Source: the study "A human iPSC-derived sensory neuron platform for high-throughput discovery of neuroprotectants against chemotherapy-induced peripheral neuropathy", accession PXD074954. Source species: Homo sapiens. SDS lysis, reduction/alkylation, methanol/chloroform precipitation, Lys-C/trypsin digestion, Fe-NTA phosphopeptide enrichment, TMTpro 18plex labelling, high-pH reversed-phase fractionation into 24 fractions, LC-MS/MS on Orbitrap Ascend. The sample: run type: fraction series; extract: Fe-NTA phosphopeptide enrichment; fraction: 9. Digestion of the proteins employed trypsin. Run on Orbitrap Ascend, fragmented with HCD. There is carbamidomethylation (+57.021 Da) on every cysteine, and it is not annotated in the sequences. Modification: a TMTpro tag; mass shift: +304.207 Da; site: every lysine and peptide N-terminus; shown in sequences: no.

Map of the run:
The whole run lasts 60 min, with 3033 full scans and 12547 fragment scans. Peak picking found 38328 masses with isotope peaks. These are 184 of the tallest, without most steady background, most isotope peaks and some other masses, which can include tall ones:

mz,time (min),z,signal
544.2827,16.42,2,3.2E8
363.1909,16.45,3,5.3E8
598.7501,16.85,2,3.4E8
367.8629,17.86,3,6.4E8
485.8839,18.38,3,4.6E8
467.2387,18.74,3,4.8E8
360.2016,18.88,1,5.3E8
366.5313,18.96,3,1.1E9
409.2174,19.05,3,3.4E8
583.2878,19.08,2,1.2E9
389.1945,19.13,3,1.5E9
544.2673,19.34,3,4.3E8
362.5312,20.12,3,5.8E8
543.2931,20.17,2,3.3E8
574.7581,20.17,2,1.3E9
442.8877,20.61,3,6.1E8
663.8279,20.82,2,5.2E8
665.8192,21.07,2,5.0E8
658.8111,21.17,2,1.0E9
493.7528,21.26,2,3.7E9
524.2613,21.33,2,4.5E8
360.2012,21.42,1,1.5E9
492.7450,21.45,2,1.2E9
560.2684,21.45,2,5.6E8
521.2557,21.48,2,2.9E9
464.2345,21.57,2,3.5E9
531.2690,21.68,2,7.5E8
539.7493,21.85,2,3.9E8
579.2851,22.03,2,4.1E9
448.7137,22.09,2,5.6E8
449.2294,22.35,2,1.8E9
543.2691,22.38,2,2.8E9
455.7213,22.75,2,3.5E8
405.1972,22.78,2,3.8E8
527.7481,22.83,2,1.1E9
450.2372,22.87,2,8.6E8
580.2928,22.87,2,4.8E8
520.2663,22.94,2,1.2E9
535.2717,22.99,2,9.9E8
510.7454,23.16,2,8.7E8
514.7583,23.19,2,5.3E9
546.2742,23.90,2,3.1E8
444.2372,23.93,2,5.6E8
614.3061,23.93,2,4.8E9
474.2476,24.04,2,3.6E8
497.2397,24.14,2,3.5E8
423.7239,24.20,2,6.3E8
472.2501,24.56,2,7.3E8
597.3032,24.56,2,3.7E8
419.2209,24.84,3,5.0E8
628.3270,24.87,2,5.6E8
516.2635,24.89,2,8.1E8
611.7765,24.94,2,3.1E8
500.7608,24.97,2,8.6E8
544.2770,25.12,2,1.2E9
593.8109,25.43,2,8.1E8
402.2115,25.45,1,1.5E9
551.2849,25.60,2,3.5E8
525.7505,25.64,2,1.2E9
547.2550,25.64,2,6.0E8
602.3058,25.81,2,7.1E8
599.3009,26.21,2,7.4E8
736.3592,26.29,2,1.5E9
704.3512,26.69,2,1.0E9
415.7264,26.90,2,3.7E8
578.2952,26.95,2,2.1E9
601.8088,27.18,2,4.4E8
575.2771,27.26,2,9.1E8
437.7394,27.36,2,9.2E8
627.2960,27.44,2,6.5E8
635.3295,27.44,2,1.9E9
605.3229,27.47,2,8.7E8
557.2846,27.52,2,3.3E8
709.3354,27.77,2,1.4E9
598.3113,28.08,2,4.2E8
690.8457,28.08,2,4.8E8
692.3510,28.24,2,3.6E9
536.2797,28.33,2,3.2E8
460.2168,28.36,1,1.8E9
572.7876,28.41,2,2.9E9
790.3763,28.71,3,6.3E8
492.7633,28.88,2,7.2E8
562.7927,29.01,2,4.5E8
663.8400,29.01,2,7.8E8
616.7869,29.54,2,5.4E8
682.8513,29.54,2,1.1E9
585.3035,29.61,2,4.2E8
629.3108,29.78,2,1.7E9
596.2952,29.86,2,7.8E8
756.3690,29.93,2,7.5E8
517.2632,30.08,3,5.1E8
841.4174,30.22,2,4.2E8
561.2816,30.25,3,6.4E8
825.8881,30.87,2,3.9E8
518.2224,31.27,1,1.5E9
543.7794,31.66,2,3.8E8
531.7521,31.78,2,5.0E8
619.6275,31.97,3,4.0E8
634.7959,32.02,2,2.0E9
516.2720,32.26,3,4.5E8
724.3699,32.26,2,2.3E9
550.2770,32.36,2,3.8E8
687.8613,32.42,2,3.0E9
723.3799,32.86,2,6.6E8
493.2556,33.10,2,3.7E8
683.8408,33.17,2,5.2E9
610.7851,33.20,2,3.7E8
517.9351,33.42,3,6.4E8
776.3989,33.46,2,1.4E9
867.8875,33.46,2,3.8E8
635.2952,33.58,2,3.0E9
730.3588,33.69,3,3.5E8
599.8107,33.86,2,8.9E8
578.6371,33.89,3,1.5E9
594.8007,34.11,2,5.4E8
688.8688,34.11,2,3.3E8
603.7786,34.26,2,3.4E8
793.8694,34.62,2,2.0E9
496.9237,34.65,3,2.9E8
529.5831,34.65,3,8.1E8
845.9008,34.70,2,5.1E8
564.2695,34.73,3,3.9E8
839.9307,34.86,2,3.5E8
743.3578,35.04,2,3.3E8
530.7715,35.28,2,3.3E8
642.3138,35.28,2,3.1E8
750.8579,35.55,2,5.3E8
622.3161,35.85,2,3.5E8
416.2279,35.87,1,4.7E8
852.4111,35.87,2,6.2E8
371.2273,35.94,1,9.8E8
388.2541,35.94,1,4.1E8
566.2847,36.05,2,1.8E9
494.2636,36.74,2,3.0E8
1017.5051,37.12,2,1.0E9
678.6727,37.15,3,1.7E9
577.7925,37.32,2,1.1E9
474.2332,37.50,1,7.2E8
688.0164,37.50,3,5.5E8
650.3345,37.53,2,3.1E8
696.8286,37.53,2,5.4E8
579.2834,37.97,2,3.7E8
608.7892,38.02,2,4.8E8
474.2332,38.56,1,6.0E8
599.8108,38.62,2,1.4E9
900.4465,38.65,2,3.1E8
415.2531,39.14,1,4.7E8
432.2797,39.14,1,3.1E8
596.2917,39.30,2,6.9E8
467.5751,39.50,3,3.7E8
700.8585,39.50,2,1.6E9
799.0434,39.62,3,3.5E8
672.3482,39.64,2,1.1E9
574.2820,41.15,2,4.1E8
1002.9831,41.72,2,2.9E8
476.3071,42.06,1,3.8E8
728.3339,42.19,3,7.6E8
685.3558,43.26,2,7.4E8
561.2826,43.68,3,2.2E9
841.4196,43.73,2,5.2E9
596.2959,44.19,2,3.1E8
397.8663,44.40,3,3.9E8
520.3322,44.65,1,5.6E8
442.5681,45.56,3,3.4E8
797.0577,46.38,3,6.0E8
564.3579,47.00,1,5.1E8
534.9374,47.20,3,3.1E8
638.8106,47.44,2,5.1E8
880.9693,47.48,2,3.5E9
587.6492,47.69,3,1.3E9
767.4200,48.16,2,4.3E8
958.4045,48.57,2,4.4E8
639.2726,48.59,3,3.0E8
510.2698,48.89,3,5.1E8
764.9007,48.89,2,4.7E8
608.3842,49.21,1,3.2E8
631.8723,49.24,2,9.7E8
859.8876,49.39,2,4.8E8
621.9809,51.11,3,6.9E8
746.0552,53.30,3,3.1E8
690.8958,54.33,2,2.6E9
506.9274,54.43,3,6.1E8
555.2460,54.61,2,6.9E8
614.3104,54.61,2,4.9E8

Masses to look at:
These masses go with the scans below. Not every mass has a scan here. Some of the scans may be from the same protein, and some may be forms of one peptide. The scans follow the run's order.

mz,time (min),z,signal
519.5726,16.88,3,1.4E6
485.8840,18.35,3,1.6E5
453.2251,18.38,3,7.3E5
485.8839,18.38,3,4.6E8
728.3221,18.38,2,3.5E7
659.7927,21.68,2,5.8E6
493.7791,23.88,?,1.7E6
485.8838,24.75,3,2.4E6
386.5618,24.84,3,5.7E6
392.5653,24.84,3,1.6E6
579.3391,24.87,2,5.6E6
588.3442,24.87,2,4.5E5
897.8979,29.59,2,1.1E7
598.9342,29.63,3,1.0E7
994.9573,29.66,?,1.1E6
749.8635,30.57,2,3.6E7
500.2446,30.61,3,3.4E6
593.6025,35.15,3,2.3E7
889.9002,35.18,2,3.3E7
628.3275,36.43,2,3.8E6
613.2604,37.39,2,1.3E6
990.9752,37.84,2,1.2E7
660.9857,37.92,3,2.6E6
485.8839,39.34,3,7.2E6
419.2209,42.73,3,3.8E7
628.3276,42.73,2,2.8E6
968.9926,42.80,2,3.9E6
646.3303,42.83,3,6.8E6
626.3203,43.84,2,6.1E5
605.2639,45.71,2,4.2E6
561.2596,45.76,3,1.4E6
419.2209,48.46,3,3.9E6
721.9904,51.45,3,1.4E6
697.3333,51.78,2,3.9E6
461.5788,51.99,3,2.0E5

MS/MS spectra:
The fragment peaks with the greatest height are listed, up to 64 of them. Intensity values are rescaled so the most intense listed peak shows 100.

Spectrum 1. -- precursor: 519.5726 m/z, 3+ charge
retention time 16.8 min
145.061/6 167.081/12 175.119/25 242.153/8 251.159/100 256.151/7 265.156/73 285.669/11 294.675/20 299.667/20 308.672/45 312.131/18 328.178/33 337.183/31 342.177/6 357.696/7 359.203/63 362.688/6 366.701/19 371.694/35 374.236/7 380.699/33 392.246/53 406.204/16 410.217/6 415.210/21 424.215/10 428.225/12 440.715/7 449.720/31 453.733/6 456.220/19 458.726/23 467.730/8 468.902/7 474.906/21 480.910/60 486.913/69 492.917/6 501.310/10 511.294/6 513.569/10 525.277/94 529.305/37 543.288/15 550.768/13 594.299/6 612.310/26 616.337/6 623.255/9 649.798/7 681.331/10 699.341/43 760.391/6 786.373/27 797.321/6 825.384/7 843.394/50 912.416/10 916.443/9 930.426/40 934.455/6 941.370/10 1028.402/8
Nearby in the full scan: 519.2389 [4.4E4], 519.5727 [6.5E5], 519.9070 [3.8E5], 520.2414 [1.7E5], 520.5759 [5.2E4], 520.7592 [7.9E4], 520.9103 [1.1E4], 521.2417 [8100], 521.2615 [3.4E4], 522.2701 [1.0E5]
Labelled peaks:
175.119: y1 +R
359.203: y3 +PS
623.255: y5 +PS[+79.9663]
312.131: y5^2+
797.321: y7 +SS
941.370: y9 +GS
1028.402: y10 +S
392.246: b1 +S
529.305: b2 +H
265.156: b2^2+
616.337: b3 +S
308.672: b3^2+
337.183: b4^2+ +G
760.391: b5 +S
380.699: b5^2+
424.215: b6^2+ +S
934.455: b7 +S
467.730: b7^2+
342.177: y3-NH3
428.225: y4-H3PO4
525.277: y5-H3PO4
612.310: y6-H3PO4
699.341: y7-H3PO4
786.373: y8-H3PO4
843.394: y9-H3PO4
930.426: y10-H3PO4
511.294: b2-H2O
256.151: b2-H2O^2+
299.667: b3-H2O^2+
328.178: b4-H2O^2+
371.694: b5-H2O^2+
415.210: b6-H2O^2+
916.443: b7-H2O
458.726: b7-H2O^2+
550.768: b9-H3PO4^2+
501.310: a2
486.913: p-H3PO4^3+
513.569: p-H2O^3+
145.061: internal SG
Rank 1: SHSGSSSPS[+79.9663]PSR
ID confidence: firm, 99%
Next best: -
Protein: Serine/arginine repetitive matrix protein 2 (SRRM2, Q9UQ35)

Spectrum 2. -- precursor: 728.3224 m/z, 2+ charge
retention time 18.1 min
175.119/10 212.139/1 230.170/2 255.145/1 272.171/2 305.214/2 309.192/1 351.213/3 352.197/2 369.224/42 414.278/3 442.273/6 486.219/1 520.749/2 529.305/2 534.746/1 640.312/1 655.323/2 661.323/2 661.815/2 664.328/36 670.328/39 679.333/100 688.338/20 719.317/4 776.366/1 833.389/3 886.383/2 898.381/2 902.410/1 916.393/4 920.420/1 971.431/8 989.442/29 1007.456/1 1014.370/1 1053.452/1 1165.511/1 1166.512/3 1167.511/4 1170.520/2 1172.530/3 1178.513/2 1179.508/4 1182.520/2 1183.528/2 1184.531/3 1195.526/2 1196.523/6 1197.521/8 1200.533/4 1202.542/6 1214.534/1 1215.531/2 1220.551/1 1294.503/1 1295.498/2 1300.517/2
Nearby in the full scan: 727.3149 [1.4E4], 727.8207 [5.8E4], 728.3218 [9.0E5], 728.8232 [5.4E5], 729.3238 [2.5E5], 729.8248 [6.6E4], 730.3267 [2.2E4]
Labelled peaks:
175.119: y1 +R
272.171: y2 +P
369.224: y3 +P
1014.370: y9
442.273: b1 +H
529.305: b2 +S
776.366: b4 +CS
833.389: b5 +G
920.420: b6 +S
255.145: y2-NH3
351.213: y3-H2O
352.197: y3-NH3
916.393: y9-H3PO4
902.410: b6-H2O
989.442: b7-H3PO4
414.278: a1
679.333: p-H3PO4^2+
719.317: p-H2O^2+
305.214: intact tag
Rank 1: HSCSGSS[+79.9663]PPR
ID confidence: firm, 98%
Next best: -
Protein: Serine/arginine repetitive matrix protein 2 (SRRM2, Q9UQ35)

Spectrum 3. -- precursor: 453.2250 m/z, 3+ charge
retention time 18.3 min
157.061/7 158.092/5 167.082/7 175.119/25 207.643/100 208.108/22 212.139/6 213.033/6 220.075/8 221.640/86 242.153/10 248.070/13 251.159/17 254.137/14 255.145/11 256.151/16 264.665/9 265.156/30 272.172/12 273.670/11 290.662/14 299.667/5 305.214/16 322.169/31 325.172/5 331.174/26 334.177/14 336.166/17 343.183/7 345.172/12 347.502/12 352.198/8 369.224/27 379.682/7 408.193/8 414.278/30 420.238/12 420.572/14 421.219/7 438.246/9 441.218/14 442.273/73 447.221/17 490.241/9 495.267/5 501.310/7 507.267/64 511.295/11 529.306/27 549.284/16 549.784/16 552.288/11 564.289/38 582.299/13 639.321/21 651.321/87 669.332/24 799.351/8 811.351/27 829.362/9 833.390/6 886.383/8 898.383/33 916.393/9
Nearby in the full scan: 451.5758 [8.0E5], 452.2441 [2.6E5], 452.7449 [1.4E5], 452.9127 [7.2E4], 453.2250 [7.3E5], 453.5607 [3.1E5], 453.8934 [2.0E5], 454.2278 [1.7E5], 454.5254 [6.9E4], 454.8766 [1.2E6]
Relative to scan 2, this peptide measures about 97.98 Da lighter. The peaks in common include that scan's b1, b2, b5, y1, y2 and y3. Moved by the same mass: scan 2's y9 to 916.393.
Labelled peaks:
175.119: y1 +R
272.172: y2 +P
369.224: y3 +P
438.246: y4 +S[-18.0106]
582.299: y6 +GS
669.332: y7 +S
829.362: y8 +C
916.393: y9 +S
442.273: b1 +H
221.640: b1^2+
529.306: b2 +S
265.156: b2^2+
345.172: b3^2+ +C
833.390: b5 +SG
158.092: y1-NH3
255.145: y2-NH3
352.198: y3-NH3
420.238: y4-H2O
421.219: y4-NH3
507.267: y5-H2O
254.137: y5-H2O^2+
564.289: y6-H2O
651.321: y7-H2O
811.351: y8-H2O
898.383: y9-H2O
511.295: b2-H2O
256.151: b2-H2O^2+
336.166: b3-H2O^2+
379.682: b4-H2O^2+
408.193: b5-H2O^2+
414.278: a1
501.310: a2
447.221: p-H2O^3+
157.061: internal SS[-18.0106]
167.082: internal S[-18.0106]P
220.075: internal SC-CO
248.070: internal SC
305.214: intact tag
Rank 1: HSCSGSS[-18.0106]PPR
ID confidence: good, 90%
Next best: -
Protein: Serine/arginine repetitive matrix protein 2 (SRRM2, Q9UQ35)

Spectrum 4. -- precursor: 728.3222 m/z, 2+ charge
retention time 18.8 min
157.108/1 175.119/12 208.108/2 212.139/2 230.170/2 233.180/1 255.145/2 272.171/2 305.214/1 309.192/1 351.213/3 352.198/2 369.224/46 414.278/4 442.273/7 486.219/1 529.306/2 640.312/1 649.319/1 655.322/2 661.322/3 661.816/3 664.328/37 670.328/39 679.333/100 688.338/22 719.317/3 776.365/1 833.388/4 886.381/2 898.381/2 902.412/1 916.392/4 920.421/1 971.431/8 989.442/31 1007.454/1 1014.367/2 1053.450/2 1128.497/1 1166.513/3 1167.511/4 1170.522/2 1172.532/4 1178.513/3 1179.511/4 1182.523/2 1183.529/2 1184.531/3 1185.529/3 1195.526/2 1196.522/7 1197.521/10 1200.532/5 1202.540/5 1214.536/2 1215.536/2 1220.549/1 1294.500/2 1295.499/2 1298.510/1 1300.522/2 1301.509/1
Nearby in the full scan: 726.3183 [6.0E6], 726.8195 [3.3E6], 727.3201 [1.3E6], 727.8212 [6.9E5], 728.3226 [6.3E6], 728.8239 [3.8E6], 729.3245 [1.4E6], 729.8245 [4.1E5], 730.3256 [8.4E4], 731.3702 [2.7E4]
Same precursor as scan 2. Shared peaks include scan 2's b2, b4, b5, b6, y1, y2, y3 and y9.
Labelled peaks:
175.119: y1 +R
272.171: y2 +P
369.224: y3 +P
1014.367: y9
442.273: b1 +H
529.306: b2 +S
776.365: b4 +CS
833.388: b5 +G
920.421: b6 +S
157.108: y1-H2O
255.145: y2-NH3
351.213: y3-H2O
352.198: y3-NH3
916.392: y9-H3PO4
902.412: b6-H2O
989.442: b7-H3PO4
414.278: a1
679.333: p-H3PO4^2+
719.317: p-H2O^2+
305.214: intact tag
Rank 1: HSCSGSS[+79.9663]PPR
ID confidence: firm, 98%
Next best: -
Protein: Serine/arginine repetitive matrix protein 2 (SRRM2, Q9UQ35)

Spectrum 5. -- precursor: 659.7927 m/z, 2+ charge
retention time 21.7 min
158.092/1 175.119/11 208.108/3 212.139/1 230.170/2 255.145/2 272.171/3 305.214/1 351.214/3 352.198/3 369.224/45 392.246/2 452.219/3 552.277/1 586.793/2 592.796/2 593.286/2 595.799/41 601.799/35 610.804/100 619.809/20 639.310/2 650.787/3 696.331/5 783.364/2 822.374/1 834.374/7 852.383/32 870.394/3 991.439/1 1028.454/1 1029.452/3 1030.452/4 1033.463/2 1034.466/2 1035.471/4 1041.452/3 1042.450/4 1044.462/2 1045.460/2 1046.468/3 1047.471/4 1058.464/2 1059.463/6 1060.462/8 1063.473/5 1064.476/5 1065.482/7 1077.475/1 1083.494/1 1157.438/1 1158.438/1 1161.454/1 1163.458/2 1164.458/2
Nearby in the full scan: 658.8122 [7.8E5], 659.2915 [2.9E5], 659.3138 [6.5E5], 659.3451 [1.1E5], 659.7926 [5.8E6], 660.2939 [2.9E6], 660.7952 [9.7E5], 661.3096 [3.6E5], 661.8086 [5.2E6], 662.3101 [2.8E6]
Against scan 4, the neutral mass is about 137.06 Da lighter. Recurring here: that scan's y1, y2 and y3. Moved by the same mass: that scan's b2 to 392.246 (b1 here), b4 to 639.310 (b3 here), b5 to 696.331 (b4 here), b6 to 783.364 (b5 here).
Labelled peaks:
175.119: y1 +R
272.171: y2 +P
369.224: y3 +P
392.246: b1 +S
552.277: b2 +C
639.310: b3 +S
696.331: b4 +G
783.364: b5 +S
158.092: y1-NH3
255.145: y2-NH3
351.214: y3-H2O
352.198: y3-NH3
852.383: b6-H3PO4
610.804: p-H3PO4^2+
650.787: p-H2O^2+
305.214: intact tag
Rank 1: SCSGSS[+79.9663]PPR
ID confidence: firm, 99%
Next best: -
Protein: Serine/arginine repetitive matrix protein 2 (SRRM2, Q9UQ35)

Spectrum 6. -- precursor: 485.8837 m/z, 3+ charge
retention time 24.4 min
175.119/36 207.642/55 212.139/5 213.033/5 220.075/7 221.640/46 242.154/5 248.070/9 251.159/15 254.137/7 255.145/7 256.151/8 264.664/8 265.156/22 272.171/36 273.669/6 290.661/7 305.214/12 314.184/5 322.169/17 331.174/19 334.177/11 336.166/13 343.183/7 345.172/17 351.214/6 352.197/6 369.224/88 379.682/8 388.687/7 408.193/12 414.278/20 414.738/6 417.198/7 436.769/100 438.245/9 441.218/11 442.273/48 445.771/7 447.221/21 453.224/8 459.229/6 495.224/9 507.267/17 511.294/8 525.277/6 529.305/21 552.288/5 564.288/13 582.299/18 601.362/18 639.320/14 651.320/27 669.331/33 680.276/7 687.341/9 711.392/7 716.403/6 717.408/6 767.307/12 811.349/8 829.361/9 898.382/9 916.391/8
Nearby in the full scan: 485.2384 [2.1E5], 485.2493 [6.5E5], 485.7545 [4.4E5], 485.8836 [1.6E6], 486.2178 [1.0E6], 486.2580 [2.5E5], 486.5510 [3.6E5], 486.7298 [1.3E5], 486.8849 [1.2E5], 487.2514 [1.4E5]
The same neutral mass as scan 4, in a different charge state, but 6 min later. Recurring here: scan 4's b1, b2, y1, y2 and y3.
Labelled peaks:
175.119: y1 +R
272.171: y2 +P
369.224: y3 +P
680.276: y6 +GSS[+79.9663]
767.307: y7 +S
442.273: b1 +H
221.640: b1^2+
529.305: b2 +S
265.156: b2^2+
345.172: b3^2+ +C
388.687: b4^2+ +S
417.198: b5^2+ +G
255.145: y2-NH3
351.214: y3-H2O
352.197: y3-NH3
438.245: y4-H3PO4
525.277: y5-H3PO4
582.299: y6-H3PO4
669.331: y7-H3PO4
829.361: y8-H3PO4
916.391: y9-H3PO4
511.294: b2-H2O
256.151: b2-H2O^2+
336.166: b3-H2O^2+
379.682: b4-H2O^2+
408.193: b5-H2O^2+
495.224: b7-H3PO4^2+
414.278: a1
453.224: p-H3PO4^3+
220.075: internal SC-CO
248.070: internal SC
305.214: intact tag
Rank 1: HSCSGSS[+79.9663]PPR
ID confidence: good, 95%
Next best: -
Protein: Serine/arginine repetitive matrix protein 2 (SRRM2, Q9UQ35)

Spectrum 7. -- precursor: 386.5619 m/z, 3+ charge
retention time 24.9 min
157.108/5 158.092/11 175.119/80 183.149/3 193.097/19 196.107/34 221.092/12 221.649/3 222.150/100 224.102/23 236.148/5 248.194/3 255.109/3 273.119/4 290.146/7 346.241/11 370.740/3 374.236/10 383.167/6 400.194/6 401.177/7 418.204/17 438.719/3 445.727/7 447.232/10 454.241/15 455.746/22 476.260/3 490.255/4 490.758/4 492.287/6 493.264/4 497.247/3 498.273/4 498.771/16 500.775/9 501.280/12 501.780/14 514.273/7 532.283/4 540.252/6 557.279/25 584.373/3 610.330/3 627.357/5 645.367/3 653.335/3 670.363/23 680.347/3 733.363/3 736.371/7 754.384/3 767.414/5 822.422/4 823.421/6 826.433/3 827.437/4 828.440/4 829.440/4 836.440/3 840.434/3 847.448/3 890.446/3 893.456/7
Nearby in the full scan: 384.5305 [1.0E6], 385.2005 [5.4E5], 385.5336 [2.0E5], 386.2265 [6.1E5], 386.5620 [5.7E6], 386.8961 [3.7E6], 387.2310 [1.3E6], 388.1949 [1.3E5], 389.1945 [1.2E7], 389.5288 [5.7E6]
Labelled peaks:
175.119: y1 +R
290.146: y2 +D
418.204: y3 +Q
374.236: b1 +S[-18.0106]
584.373: b3 +PI
370.740: b4^2+ +R
492.287: b6^2+ +QD
157.108: y1-H2O
158.092: y1-NH3
273.119: y2-NH3
400.194: y3-H2O
401.177: y3-NH3
557.279: y4-NH3
670.363: y5-NH3
767.414: y6-NH3
346.241: a1
610.330: internal PIRQD
Rank 1: S[-18.0106]PIRQDR
ID confidence: good, 90%
Next best: -
Protein: Serine/arginine repetitive matrix protein 2 (SRRM2, Q9UQ35)

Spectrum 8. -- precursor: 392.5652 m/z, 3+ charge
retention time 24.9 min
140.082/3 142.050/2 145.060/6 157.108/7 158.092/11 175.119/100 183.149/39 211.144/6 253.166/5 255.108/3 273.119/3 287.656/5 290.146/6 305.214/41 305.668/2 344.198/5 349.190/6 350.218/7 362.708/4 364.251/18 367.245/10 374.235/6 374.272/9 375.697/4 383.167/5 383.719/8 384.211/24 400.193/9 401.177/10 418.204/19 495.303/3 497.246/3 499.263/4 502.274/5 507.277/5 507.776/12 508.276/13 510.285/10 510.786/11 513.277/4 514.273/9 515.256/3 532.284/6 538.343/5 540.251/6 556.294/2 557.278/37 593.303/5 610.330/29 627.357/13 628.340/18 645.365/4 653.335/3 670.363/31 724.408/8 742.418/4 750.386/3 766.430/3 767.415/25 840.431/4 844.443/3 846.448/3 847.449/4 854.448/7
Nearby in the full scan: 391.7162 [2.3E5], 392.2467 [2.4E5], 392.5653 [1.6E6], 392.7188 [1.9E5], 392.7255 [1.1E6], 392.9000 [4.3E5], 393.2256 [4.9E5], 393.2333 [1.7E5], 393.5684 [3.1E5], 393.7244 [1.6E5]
Relative to scan 7, the neutral mass is about 18.01 Da heavier. The peaks in common include scan 7's y1, y2 and y3.
Labelled peaks:
175.119: y1 +R
290.146: y2 +D
418.204: y3 +Q
287.656: y4^2+ +R
344.198: y5^2+ +I
157.108: y1-H2O
158.092: y1-NH3
273.119: y2-NH3
400.193: y3-H2O
401.177: y3-NH3
556.294: y4-H2O
557.278: y4-NH3
670.363: y5-NH3
766.430: y6-H2O
767.415: y6-NH3
383.719: y6-H2O^2+
384.211: y6-NH3^2+
364.251: a1
183.149: internal PI-CO
211.144: internal PI
367.245: internal PIR
495.303: internal PIRQ
513.277: internal IRQD
610.330: internal PIRQD
305.214: intact tag
Rank 1: SPIRQDR
ID confidence: firm, 98%
Next best: -
Protein: Serine/arginine repetitive matrix protein 2 (SRRM2, Q9UQ35)

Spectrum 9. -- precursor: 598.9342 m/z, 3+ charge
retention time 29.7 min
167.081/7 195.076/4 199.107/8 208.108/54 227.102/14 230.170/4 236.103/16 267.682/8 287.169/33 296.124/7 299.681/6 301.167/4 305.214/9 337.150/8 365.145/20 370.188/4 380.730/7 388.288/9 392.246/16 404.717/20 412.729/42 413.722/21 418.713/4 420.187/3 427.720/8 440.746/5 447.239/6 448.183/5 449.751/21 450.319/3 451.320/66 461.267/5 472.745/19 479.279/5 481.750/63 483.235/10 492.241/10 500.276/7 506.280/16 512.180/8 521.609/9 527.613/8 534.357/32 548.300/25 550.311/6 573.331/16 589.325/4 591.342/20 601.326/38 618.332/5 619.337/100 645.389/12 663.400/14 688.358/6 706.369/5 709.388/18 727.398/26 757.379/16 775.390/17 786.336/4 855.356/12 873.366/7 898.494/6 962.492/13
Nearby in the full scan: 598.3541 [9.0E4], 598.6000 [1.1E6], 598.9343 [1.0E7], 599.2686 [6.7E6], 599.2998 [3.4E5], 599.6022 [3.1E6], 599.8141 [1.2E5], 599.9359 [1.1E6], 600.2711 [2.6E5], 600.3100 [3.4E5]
Labelled peaks:
451.320: y1 +K
299.681: y2^2+ +M[+15.9949]
727.398: y3 +E
412.729: y4^2+ +P
392.246: b1 +S
479.279: b2 +S
534.357: y2-CH4SO
267.682: y2-CH4SO^2+
663.400: y3-CH4SO
709.388: y3-H2O
380.730: y4-CH4SO^2+
447.239: y5-H3PO4^2+
461.267: b2-H2O
548.300: b3-H3PO4
619.337: b4-H3PO4
706.369: b5-H3PO4
786.336: b5-H2O
873.366: b6-H3PO4
305.214: intact tag
Rank 1: SSS[+79.9663]ASS[+79.9663]PEM[+15.9949]K
ID confidence: good, 90%
Next best: SSSAS[+79.9663]S[+79.9663]PEM[+15.9949]K - speculative, 5%
The doubt is over which residue is modified.
Protein: Serine/arginine repetitive matrix protein 2 (SRRM2, Q9UQ35)

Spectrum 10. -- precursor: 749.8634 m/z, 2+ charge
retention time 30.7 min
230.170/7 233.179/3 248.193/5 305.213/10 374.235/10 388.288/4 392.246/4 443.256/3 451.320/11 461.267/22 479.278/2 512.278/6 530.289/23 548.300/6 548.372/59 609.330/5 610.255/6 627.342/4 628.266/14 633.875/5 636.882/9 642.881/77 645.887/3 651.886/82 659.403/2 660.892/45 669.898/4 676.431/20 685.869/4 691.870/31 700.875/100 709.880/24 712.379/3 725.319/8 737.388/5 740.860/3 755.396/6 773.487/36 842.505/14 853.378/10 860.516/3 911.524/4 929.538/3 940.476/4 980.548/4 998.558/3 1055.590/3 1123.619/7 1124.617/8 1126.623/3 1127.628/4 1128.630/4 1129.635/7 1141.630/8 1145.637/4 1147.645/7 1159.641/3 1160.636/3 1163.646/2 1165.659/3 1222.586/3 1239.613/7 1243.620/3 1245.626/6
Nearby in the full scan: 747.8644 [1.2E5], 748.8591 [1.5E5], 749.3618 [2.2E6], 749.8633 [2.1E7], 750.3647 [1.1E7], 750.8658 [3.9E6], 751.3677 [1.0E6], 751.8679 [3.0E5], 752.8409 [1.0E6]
Labelled peaks:
451.320: y1 +K
548.372: y2 +P
676.431: y3 +Q
773.487: y4 +P
940.476: y5 +S[+79.9663]
392.246: b1 +S
659.403: y3-NH3
842.505: y5-H3PO4
461.267: b2-H3PO4
628.266: b3-H3PO4
725.319: b4-H3PO4
853.378: b5-H3PO4
700.875: p-H3PO4^2+
740.860: p-H2O^2+
305.213: intact tag
Rank 1: SS[+79.9663]S[+79.9663]PQPK
ID confidence: tentative, 60%
Next best: S[+79.9663]SS[+79.9663]PQPK - speculative, 35%
The doubt is over which residue is modified.
Protein: Serine/arginine repetitive matrix protein 2 (SRRM2, Q9UQ35) (or a close relative)

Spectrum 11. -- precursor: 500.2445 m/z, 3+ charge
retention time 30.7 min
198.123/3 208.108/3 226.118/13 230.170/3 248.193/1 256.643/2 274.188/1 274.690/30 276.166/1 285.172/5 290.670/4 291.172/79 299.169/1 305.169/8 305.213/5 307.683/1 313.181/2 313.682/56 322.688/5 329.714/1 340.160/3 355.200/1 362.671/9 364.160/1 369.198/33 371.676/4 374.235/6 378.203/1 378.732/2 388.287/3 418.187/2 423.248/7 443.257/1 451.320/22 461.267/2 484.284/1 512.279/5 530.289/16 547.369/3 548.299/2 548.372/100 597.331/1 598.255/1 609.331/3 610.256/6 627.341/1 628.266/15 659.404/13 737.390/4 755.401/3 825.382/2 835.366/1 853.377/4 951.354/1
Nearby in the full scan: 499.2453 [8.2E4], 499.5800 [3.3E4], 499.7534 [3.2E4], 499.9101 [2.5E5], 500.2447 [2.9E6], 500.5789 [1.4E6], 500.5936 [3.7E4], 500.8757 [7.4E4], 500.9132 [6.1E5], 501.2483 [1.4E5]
Labelled peaks:
451.320: y1 +K
548.372: y2 +P
274.690: y2^2+
951.354: b5
659.404: y3-NH3
378.732: y4-NH3^2+
461.267: b2-H3PO4
628.266: b3-H3PO4
853.377: b5-H3PO4
305.213: intact tag
Rank 1: S[+79.9663]SS[+79.9663]PQPK
ID confidence: tentative, 60%
Next best: SS[+79.9663]S[+79.9663]PQPK - speculative, 35%
The doubt is over which residue is modified.
Protein: Serine/arginine repetitive matrix protein 2 (SRRM2, Q9UQ35) (or a close relative)

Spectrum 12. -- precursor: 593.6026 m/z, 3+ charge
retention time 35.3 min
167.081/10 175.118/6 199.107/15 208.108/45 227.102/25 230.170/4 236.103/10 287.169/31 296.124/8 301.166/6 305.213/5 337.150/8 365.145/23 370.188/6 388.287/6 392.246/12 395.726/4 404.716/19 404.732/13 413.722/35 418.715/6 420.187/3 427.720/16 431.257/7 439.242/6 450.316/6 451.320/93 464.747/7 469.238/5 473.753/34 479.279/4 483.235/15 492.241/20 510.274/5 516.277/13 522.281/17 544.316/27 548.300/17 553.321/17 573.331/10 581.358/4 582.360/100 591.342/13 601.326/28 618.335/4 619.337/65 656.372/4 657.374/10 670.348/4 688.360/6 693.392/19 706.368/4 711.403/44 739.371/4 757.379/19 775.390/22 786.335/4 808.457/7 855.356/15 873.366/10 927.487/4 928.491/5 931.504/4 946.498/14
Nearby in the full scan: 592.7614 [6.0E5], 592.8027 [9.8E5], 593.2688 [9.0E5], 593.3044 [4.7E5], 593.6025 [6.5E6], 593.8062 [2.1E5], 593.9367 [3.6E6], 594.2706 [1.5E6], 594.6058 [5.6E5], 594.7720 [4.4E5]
Compared with scan 9, this peptide measures about 15.99 Da lighter. Recurring here: scan 9's b1, b2 and y1. Shifted by that mass, divided by the ion's charge: scan 9's y3 to 711.403, y4^2+ to 404.732.
Labelled peaks:
451.320: y1 +K
582.360: y2 +M
711.403: y3 +E
808.457: y4 +P
404.732: y4^2+
392.246: b1 +S
479.279: b2 +S
693.392: y3-H2O
395.726: y4-H2O^2+
439.242: y5-H3PO4^2+
548.300: b3-H3PO4
619.337: b4-H3PO4
706.368: b5-H3PO4
786.335: b5-H2O
873.366: b6-H3PO4
305.213: intact tag
Rank 1: SSS[+79.9663]ASS[+79.9663]PEMK
ID confidence: good, 85%
Next best: SSSAS[+79.9663]S[+79.9663]PEMK - speculative, 5%
The doubt is over which residue is modified.
Protein: Serine/arginine repetitive matrix protein 2 (SRRM2, Q9UQ35)

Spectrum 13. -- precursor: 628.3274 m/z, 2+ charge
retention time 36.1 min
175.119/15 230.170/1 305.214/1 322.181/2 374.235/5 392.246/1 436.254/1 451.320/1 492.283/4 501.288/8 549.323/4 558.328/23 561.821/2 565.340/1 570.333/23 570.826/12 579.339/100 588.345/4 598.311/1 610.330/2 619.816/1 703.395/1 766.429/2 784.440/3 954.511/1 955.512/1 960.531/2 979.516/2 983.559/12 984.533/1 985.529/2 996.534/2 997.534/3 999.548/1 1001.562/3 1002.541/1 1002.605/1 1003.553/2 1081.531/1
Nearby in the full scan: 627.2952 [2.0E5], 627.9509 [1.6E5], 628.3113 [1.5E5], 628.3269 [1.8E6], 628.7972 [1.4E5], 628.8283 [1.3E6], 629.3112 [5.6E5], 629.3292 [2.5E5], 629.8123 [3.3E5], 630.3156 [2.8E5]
Labelled peaks:
175.119: y1 +R
784.440: y6
1081.531: b6
766.429: y6-H2O
983.559: b6-H3PO4
492.283: b6-H3PO4^2+
579.339: p-H3PO4^2+
619.816: p-NH3^2+
610.330: internal PIRQD
305.214: intact tag
Rank 1: S[+79.9663]PIRQDR
ID confidence: good, 90%
Next best: -
Protein: Serine/arginine repetitive matrix protein 2 (SRRM2, Q9UQ35)

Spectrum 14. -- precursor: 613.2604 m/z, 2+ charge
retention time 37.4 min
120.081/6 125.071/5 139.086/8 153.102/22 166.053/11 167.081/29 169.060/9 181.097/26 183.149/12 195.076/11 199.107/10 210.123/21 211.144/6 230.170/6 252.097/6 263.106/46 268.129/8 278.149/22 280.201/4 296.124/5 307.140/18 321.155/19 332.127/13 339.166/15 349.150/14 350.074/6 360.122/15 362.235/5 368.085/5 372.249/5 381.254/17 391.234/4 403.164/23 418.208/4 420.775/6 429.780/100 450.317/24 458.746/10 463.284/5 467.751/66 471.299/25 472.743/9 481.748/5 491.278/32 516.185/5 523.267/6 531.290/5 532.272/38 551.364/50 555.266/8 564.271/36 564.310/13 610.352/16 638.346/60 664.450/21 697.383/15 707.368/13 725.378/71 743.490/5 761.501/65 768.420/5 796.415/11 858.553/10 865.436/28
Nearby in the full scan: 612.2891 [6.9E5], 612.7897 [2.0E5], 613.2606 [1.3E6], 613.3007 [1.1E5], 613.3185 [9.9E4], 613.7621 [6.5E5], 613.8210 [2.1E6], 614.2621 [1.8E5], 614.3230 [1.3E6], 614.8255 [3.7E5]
Labelled peaks:
166.053: y1 +M[+15.9949]
263.106: y2 +P
362.235: b1 +G
491.278: b2 +E
638.346: b3 +F
725.378: b4 +S
796.415: b5 +A
199.107: y2-CH4SO
332.127: y3-H3PO4
403.164: y4-H3PO4
707.368: b4-H2O
865.436: b6-H3PO4
463.284: a2
610.352: a3
697.383: a4
768.420: a5
564.271: p-H3PO4^2+
120.081: imm. F
Rank 1: GEFSAS[+79.9663]PM[+15.9949]
ID confidence: firm, 99%
Next best: -
Protein: Serine/arginine repetitive matrix protein 2 (SRRM2, Q9UQ35)

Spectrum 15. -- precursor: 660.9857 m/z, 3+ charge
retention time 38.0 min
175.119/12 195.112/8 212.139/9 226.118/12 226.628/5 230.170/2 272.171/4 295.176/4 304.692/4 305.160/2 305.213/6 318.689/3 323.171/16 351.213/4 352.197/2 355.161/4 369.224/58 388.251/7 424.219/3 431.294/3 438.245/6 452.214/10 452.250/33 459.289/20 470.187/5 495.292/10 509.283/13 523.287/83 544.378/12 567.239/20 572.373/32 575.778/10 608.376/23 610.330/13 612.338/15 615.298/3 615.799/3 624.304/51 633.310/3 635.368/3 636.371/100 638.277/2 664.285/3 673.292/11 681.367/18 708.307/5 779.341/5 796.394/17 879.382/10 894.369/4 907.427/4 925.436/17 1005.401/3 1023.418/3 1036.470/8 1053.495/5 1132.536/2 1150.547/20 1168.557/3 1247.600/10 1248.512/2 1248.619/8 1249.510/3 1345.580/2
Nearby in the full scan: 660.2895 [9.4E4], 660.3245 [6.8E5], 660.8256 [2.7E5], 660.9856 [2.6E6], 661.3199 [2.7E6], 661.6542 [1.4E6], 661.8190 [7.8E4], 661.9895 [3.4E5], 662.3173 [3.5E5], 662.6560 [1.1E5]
Labelled peaks:
175.119: y1 +R
272.171: y2 +P
369.224: y3 +P
708.307: y6 +TAS[+79.9663]
779.341: y7 +A
894.369: y8 +D
1023.418: y9 +E
1345.580: y12 +PPQ
673.292: y12^2+
452.250: b1 +M[+15.9949]
523.287: b2 +A
636.371: b3 +L
351.213: y3-H2O
352.197: y3-NH3
438.245: y4-H3PO4
509.283: y5-H3PO4
610.330: y6-H3PO4
681.367: y7-H3PO4
796.394: y8-H3PO4
925.436: y9-H3PO4
1005.401: y9-H2O
1053.495: y10-H3PO4
567.239: y10-H2O^2+
1150.547: y11-H3PO4
575.778: y11-H3PO4^2+
1247.600: y12-H3PO4
624.304: y12-H3PO4^2+
664.285: y12-H2O^2+
459.289: b2-CH4SO
572.373: b3-CH4SO
495.292: a2
608.376: a3
195.112: internal PP
226.118: internal PQ
323.171: internal PPQ
355.161: internal PQE
452.214: internal PPQE
470.187: internal PQED
638.277: internal PPQEDA
305.213: intact tag
Rank 1: M[+15.9949]ALPPQEDATAS[+79.9663]PPR
ID confidence: firm, 99%
Next best: -
Protein: Serine/arginine repetitive matrix protein 2 (SRRM2, Q9UQ35)

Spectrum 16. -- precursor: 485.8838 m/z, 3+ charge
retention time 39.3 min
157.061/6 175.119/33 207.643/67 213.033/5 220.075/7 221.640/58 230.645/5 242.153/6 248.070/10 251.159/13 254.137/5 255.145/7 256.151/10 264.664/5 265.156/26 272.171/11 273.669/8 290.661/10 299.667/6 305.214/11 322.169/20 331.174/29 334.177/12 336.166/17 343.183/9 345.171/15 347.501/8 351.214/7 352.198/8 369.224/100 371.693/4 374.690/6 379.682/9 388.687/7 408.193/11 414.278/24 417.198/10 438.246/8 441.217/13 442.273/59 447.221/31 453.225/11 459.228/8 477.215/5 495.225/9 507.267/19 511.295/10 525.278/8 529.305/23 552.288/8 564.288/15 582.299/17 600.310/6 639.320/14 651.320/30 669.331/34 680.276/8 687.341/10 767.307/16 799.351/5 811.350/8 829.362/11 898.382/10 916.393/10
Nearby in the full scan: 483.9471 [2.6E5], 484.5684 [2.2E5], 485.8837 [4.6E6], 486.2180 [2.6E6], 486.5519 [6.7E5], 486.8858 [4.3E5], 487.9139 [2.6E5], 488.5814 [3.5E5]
The same neutral mass as scan 4, in a different charge state, but 20 min later. The peaks in common include that scan's b1, b2, y1, y2 and y3.
Labelled peaks:
175.119: y1 +R
272.171: y2 +P
369.224: y3 +P
680.276: y6 +GSS[+79.9663]
767.307: y7 +S
442.273: b1 +H
221.640: b1^2+
529.305: b2 +S
265.156: b2^2+
345.171: b3^2+ +C
388.687: b4^2+ +S
417.198: b5^2+ +G
255.145: y2-NH3
351.214: y3-H2O
352.198: y3-NH3
438.246: y4-H3PO4
525.278: y5-H3PO4
582.299: y6-H3PO4
669.331: y7-H3PO4
829.362: y8-H3PO4
916.393: y9-H3PO4
511.295: b2-H2O
256.151: b2-H2O^2+
336.166: b3-H2O^2+
379.682: b4-H2O^2+
408.193: b5-H2O^2+
495.225: b7-H3PO4^2+
414.278: a1
453.225: p-H3PO4^3+
220.075: internal SC-CO
248.070: internal SC
305.214: intact tag
Rank 1: HSCSGSS[+79.9663]PPR
ID confidence: good, 95%
Next best: -
Protein: Serine/arginine repetitive matrix protein 2 (SRRM2, Q9UQ35)

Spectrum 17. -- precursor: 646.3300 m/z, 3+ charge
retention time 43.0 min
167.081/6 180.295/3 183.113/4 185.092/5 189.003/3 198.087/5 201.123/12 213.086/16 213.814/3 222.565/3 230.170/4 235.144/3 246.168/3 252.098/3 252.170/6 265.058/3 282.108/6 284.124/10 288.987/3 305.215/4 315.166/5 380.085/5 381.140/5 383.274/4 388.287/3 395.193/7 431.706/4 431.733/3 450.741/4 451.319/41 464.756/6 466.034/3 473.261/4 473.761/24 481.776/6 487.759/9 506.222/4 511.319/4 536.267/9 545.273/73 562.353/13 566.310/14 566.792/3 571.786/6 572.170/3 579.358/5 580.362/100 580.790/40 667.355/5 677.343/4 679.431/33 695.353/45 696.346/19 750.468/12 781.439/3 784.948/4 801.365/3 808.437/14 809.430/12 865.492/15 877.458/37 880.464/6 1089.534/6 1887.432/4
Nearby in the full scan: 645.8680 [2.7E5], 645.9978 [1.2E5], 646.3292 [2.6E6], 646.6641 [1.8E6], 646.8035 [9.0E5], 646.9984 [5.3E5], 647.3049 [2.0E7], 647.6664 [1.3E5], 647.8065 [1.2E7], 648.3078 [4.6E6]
Labelled peaks:
451.319: y1 +K
580.362: y2 +E
679.431: y3 +V
750.468: y4 +A
865.492: y5 +D
481.776: y6^2+ +P
566.310: b3 +SSS
695.353: b4 +E
808.437: b5 +L
562.353: y2-H2O
473.261: y6-NH3^2+
677.343: b4-H2O
877.458: b6-H3PO4
1089.534: b8-H3PO4
667.355: a4
185.092: internal PD-CO
213.086: internal PD
265.058: internal S[+79.9663]P
284.124: internal PDA
380.085: internal S[+79.9663]PD
305.215: intact tag
Rank 1: SSSELS[+79.9663]PDAVEK
ID confidence: firm, 99%
Next best: -
Protein: Serine/arginine repetitive matrix protein 2 (SRRM2, Q9UQ35)

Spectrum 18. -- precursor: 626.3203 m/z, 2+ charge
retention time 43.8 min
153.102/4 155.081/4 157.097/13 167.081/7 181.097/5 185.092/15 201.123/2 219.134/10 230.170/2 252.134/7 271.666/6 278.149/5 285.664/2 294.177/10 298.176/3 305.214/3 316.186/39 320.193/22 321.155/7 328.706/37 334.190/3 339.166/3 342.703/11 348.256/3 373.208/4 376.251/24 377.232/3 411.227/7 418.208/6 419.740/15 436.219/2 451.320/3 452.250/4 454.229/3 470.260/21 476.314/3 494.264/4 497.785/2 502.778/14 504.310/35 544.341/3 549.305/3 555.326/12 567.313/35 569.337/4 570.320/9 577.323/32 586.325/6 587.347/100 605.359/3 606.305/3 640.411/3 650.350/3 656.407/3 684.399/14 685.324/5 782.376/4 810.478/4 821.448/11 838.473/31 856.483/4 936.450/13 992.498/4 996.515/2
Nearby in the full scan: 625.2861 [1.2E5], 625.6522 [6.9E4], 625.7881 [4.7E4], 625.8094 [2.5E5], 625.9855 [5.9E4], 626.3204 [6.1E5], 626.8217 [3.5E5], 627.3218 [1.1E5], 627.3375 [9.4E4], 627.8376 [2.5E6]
Labelled peaks:
219.134: y2 +SL
316.186: y3 +P
373.208: y4 +G
470.260: y5 +P
567.313: y6 +P
376.251: b1 +A
504.310: b2 +Q
685.324: b3 +T[+79.9663]
782.376: b4 +P
936.450: b6 +PG
201.123: y2-H2O
298.176: y3-H2O
452.250: y5-H2O
549.305: y6-H2O
650.350: y7-H3PO4
587.347: b3-H3PO4
684.399: b4-H3PO4
838.473: b6-H3PO4
348.256: a1
476.314: a2
155.081: internal PG
157.097: internal PS-CO
167.081: internal PS-H2O
185.092: internal PS
252.134: internal PPG
339.166: internal PGPS
436.219: internal PPGPS
305.214: intact tag
Rank 1: AQT[+79.9663]PPGPSL
ID confidence: firm, 99%
Next best: -
Protein: Serine/arginine repetitive matrix protein 2 (SRRM2, Q9UQ35)

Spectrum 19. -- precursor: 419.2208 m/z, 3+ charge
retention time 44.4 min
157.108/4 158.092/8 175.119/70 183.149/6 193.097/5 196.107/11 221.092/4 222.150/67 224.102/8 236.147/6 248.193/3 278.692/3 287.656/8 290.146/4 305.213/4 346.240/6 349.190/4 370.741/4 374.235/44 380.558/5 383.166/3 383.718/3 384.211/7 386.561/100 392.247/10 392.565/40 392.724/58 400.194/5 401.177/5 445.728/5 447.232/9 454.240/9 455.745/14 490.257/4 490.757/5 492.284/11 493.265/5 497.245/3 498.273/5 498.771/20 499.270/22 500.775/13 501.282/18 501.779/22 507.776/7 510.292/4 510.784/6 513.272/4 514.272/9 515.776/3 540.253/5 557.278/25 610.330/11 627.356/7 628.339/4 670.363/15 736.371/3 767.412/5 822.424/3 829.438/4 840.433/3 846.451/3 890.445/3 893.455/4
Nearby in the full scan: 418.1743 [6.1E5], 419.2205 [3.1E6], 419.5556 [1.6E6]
Compared with scan 8, the neutral mass is about 79.97 Da heavier. Shared peaks include scan 8's y1, y2 and y4^2+.
Labelled peaks:
175.119: y1 +R
290.146: y2 +D
287.656: y4^2+ +RQ
392.724: y6^2+ +PI
157.108: y1-H2O
158.092: y1-NH3
400.194: y3-H2O
401.177: y3-NH3
557.278: y4-NH3
670.363: y5-NH3
767.412: y6-NH3
383.718: y6-H2O^2+
384.211: y6-NH3^2+
370.741: b4-H3PO4^2+
492.284: b6-H3PO4^2+
386.561: p-H3PO4^3+
610.330: internal PIRQD
305.213: intact tag
Rank 1: S[+79.9663]PIRQDR
ID confidence: firm, 99%
Next best: -
Protein: Serine/arginine repetitive matrix protein 2 (SRRM2, Q9UQ35)

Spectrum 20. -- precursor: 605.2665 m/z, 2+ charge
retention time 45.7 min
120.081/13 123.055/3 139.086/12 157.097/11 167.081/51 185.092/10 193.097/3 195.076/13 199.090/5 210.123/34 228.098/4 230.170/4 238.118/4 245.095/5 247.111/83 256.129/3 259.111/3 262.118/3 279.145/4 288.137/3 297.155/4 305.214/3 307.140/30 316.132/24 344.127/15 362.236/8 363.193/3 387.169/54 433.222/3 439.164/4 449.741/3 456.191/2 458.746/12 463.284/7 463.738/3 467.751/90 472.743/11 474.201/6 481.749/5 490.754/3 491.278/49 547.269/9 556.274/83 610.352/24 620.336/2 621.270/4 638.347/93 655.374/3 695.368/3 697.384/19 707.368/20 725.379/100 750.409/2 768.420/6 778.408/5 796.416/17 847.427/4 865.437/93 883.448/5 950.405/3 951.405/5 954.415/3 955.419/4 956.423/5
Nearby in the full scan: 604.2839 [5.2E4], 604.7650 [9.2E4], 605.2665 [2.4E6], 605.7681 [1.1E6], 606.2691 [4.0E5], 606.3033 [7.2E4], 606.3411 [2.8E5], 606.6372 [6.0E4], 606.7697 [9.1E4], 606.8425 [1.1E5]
Relative to scan 14, this peptide measures about 15.99 Da lighter. Shared peaks include that scan's b1, b2, b3, b4 and b5. Shifted by that mass: scan 14's y2 to 247.111.
Labelled peaks:
247.111: y2 +PM
362.236: b1 +G
491.278: b2 +E
638.347: b3 +F
725.379: b4 +S
796.416: b5 +A
316.132: y3-H3PO4
387.169: y4-H3PO4
474.201: y5-H3PO4
621.270: y6-H3PO4
620.336: b3-H2O
707.368: b4-H2O
778.408: b5-H2O
865.437: b6-H3PO4
463.284: a2
610.352: a3
697.384: a4
768.420: a5
556.274: p-H3PO4^2+
120.081: imm. F
305.214: intact tag
Rank 1: GEFSAS[+79.9663]PM
ID confidence: good, 90%
Next best: -
Protein: Serine/arginine repetitive matrix protein 2 (SRRM2, Q9UQ35)

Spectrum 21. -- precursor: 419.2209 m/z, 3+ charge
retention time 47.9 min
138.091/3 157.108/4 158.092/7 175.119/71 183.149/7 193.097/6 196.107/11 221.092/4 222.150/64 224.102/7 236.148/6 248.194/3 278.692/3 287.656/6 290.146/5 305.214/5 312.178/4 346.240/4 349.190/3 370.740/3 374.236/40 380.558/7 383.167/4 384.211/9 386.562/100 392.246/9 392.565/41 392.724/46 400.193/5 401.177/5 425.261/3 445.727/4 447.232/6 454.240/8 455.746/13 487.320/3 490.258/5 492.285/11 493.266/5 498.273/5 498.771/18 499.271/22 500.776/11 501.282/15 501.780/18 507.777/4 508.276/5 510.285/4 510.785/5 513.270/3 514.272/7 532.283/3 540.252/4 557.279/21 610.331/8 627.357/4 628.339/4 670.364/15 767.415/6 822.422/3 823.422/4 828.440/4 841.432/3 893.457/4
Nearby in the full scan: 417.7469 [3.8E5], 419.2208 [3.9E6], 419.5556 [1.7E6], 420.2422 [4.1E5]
The same precursor as scan 19, but 4 min later. Recurring here: scan 19's y1, y2, y4^2+ and y6^2+.
Labelled peaks:
175.119: y1 +R
290.146: y2 +D
287.656: y4^2+ +RQ
392.724: y6^2+ +PI
157.108: y1-H2O
158.092: y1-NH3
400.193: y3-H2O
401.177: y3-NH3
557.279: y4-NH3
670.364: y5-NH3
767.415: y6-NH3
384.211: y6-NH3^2+
370.740: b4-H3PO4^2+
492.285: b6-H3PO4^2+
386.562: p-H3PO4^3+
610.331: internal PIRQD
305.214: intact tag
Rank 1: S[+79.9663]PIRQDR
ID confidence: firm, 99%
Next best: -
Protein: Serine/arginine repetitive matrix protein 2 (SRRM2, Q9UQ35)

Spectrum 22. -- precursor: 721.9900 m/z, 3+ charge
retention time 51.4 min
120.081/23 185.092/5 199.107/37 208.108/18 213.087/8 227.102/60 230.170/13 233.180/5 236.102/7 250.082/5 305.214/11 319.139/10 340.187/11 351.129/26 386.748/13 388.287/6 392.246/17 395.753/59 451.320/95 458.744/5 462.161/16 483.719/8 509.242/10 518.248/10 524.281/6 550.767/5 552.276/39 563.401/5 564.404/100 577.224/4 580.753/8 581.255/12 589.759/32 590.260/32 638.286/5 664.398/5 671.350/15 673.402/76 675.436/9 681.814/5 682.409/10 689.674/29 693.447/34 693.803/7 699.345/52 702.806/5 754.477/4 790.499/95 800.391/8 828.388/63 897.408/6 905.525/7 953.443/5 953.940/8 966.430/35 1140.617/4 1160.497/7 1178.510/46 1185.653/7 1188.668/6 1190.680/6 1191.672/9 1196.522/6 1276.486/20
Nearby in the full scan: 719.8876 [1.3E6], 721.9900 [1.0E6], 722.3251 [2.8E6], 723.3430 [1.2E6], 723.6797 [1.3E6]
Labelled peaks:
451.320: y1 +K
564.404: y2 +L
693.447: y3 +E
790.499: y4 +P
395.753: y4^2+
905.525: y5 +D
392.246: b1 +S
552.276: b2 +C
699.345: b3 +F
828.388: b4 +E
675.436: y3-H2O
386.748: y4-H2O^2+
897.408: b5-H3PO4
1276.486: b8-H3PO4
524.281: a2
671.350: a3
800.391: a4
185.092: internal PD-CO
199.107: internal PE-CO
213.087: internal PD
227.102: internal PE
340.187: internal PEL
120.081: imm. F
305.214: intact tag
Rank 1: SCFES[+79.9663]S[+79.9663]PDPELK
ID confidence: firm, 99%
Next best: -
Protein: Serine/arginine repetitive matrix protein 2 (SRRM2, Q9UQ35)

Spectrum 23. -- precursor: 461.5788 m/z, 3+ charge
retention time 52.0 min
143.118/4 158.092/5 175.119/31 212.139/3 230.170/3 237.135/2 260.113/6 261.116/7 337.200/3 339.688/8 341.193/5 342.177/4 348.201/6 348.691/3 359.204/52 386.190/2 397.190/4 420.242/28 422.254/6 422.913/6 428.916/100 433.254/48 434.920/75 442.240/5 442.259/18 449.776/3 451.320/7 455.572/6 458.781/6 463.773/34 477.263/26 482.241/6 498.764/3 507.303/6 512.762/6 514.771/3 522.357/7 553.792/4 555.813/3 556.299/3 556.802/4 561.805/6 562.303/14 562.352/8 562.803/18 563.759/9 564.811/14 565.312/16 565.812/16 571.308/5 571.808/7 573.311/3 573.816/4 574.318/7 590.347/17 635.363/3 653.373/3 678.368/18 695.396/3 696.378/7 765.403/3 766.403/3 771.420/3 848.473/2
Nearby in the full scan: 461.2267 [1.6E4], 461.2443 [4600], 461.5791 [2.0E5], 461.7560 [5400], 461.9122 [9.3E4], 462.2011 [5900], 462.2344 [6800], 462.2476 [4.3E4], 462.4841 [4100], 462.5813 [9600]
Labelled peaks:
175.119: y1 +R
359.204: y3 +PS
397.190: y6^2+ +PRT[+79.9663]
482.241: y8^2+ +GL
420.242: b1 +D
477.263: b2 +G
590.347: b3 +L
422.254: b5^2+ +PR
512.762: b6^2+ +T[+79.9663]
158.092: y1-NH3
341.193: y3-H2O
342.177: y3-NH3
442.240: y4-H3PO4
695.396: y6-H3PO4
348.201: y6-H3PO4^2+
433.254: y8-H3PO4^2+
463.773: b6-H3PO4^2+
555.813: b8-H3PO4^2+
562.352: a3
428.916: p-H3PO4^3+
455.572: p-H2O^3+
Rank 1: DGLPRT[+79.9663]PSR
ID confidence: tentative, 60%
Next best: -
Protein: Serine/arginine repetitive matrix protein 2 (SRRM2, Q9UQ35), if the peptide is right

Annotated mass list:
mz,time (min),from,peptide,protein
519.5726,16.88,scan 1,SHSGSSSPS[+79.9663]PSR,SRRM2
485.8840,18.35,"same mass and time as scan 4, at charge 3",HSCSGSS[+79.9663]PPR,SRRM2
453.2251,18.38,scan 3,HSCSGSS[-18.0106]PPR,SRRM2
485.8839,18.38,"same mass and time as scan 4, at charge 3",HSCSGSS[+79.9663]PPR,SRRM2
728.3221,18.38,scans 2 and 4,HSCSGSS[+79.9663]PPR,SRRM2
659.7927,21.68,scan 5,SCSGSS[+79.9663]PPR,SRRM2
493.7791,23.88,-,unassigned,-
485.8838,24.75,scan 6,HSCSGSS[+79.9663]PPR,SRRM2
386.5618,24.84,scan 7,S[-18.0106]PIRQDR,SRRM2
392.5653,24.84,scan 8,SPIRQDR,SRRM2
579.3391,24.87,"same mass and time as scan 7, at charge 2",S[-18.0106]PIRQDR,SRRM2
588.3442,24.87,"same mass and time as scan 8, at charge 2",SPIRQDR,SRRM2
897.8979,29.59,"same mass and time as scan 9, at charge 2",SSS[+79.9663]ASS[+79.9663]PEM[+15.9949]K (site uncertain),SRRM2
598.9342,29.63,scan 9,SSS[+79.9663]ASS[+79.9663]PEM[+15.9949]K (site uncertain),SRRM2
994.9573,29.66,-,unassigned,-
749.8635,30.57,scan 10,SS[+79.9663]S[+79.9663]PQPK (site uncertain),SRRM2 (or a close relative)
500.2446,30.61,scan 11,S[+79.9663]SS[+79.9663]PQPK (site uncertain),SRRM2 (or a close relative)
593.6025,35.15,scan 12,SSS[+79.9663]ASS[+79.9663]PEMK (site uncertain),SRRM2
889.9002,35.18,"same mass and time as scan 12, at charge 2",SSS[+79.9663]ASS[+79.9663]PEMK (site uncertain),SRRM2
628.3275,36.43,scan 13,S[+79.9663]PIRQDR,SRRM2
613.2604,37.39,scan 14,GEFSAS[+79.9663]PM[+15.9949],SRRM2
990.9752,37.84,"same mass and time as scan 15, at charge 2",M[+15.9949]ALPPQEDATAS[+79.9663]PPR,SRRM2
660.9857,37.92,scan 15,M[+15.9949]ALPPQEDATAS[+79.9663]PPR,SRRM2
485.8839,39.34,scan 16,HSCSGSS[+79.9663]PPR,SRRM2
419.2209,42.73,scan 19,S[+79.9663]PIRQDR,SRRM2
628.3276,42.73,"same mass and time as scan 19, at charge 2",S[+79.9663]PIRQDR,SRRM2
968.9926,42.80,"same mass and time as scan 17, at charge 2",SSSELS[+79.9663]PDAVEK,SRRM2
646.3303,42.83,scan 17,SSSELS[+79.9663]PDAVEK,SRRM2
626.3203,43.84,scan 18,AQT[+79.9663]PPGPSL,SRRM2
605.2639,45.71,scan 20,GEFSAS[+79.9663]PM,SRRM2
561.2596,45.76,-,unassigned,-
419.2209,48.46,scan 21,S[+79.9663]PIRQDR,SRRM2
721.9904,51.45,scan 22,SCFES[+79.9663]S[+79.9663]PDPELK,SRRM2
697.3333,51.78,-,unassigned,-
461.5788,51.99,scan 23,DGLPRT[+79.9663]PSR (uncertain),"SRRM2, if the peptide is right"

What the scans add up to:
- Scans 1, 2, 3, 4, 5, 6, 7, 8, 9, 10, 11, 12, 13, 14, 15, 16, 17, 18, 19, 20, 21 and 22: 11 peptides of Serine/arginine repetitive matrix protein 2 (SRRM2, Q9UQ35). These scans cover residues 871-882, 889-898, 912-918, 929-940, 1001-1009, 1112-1126, 1168-1182, 1382-1393 and 1419-1428 of its 2752 residues. 1 of the peptides could also come from a close relative. Scan 23 may belong here too.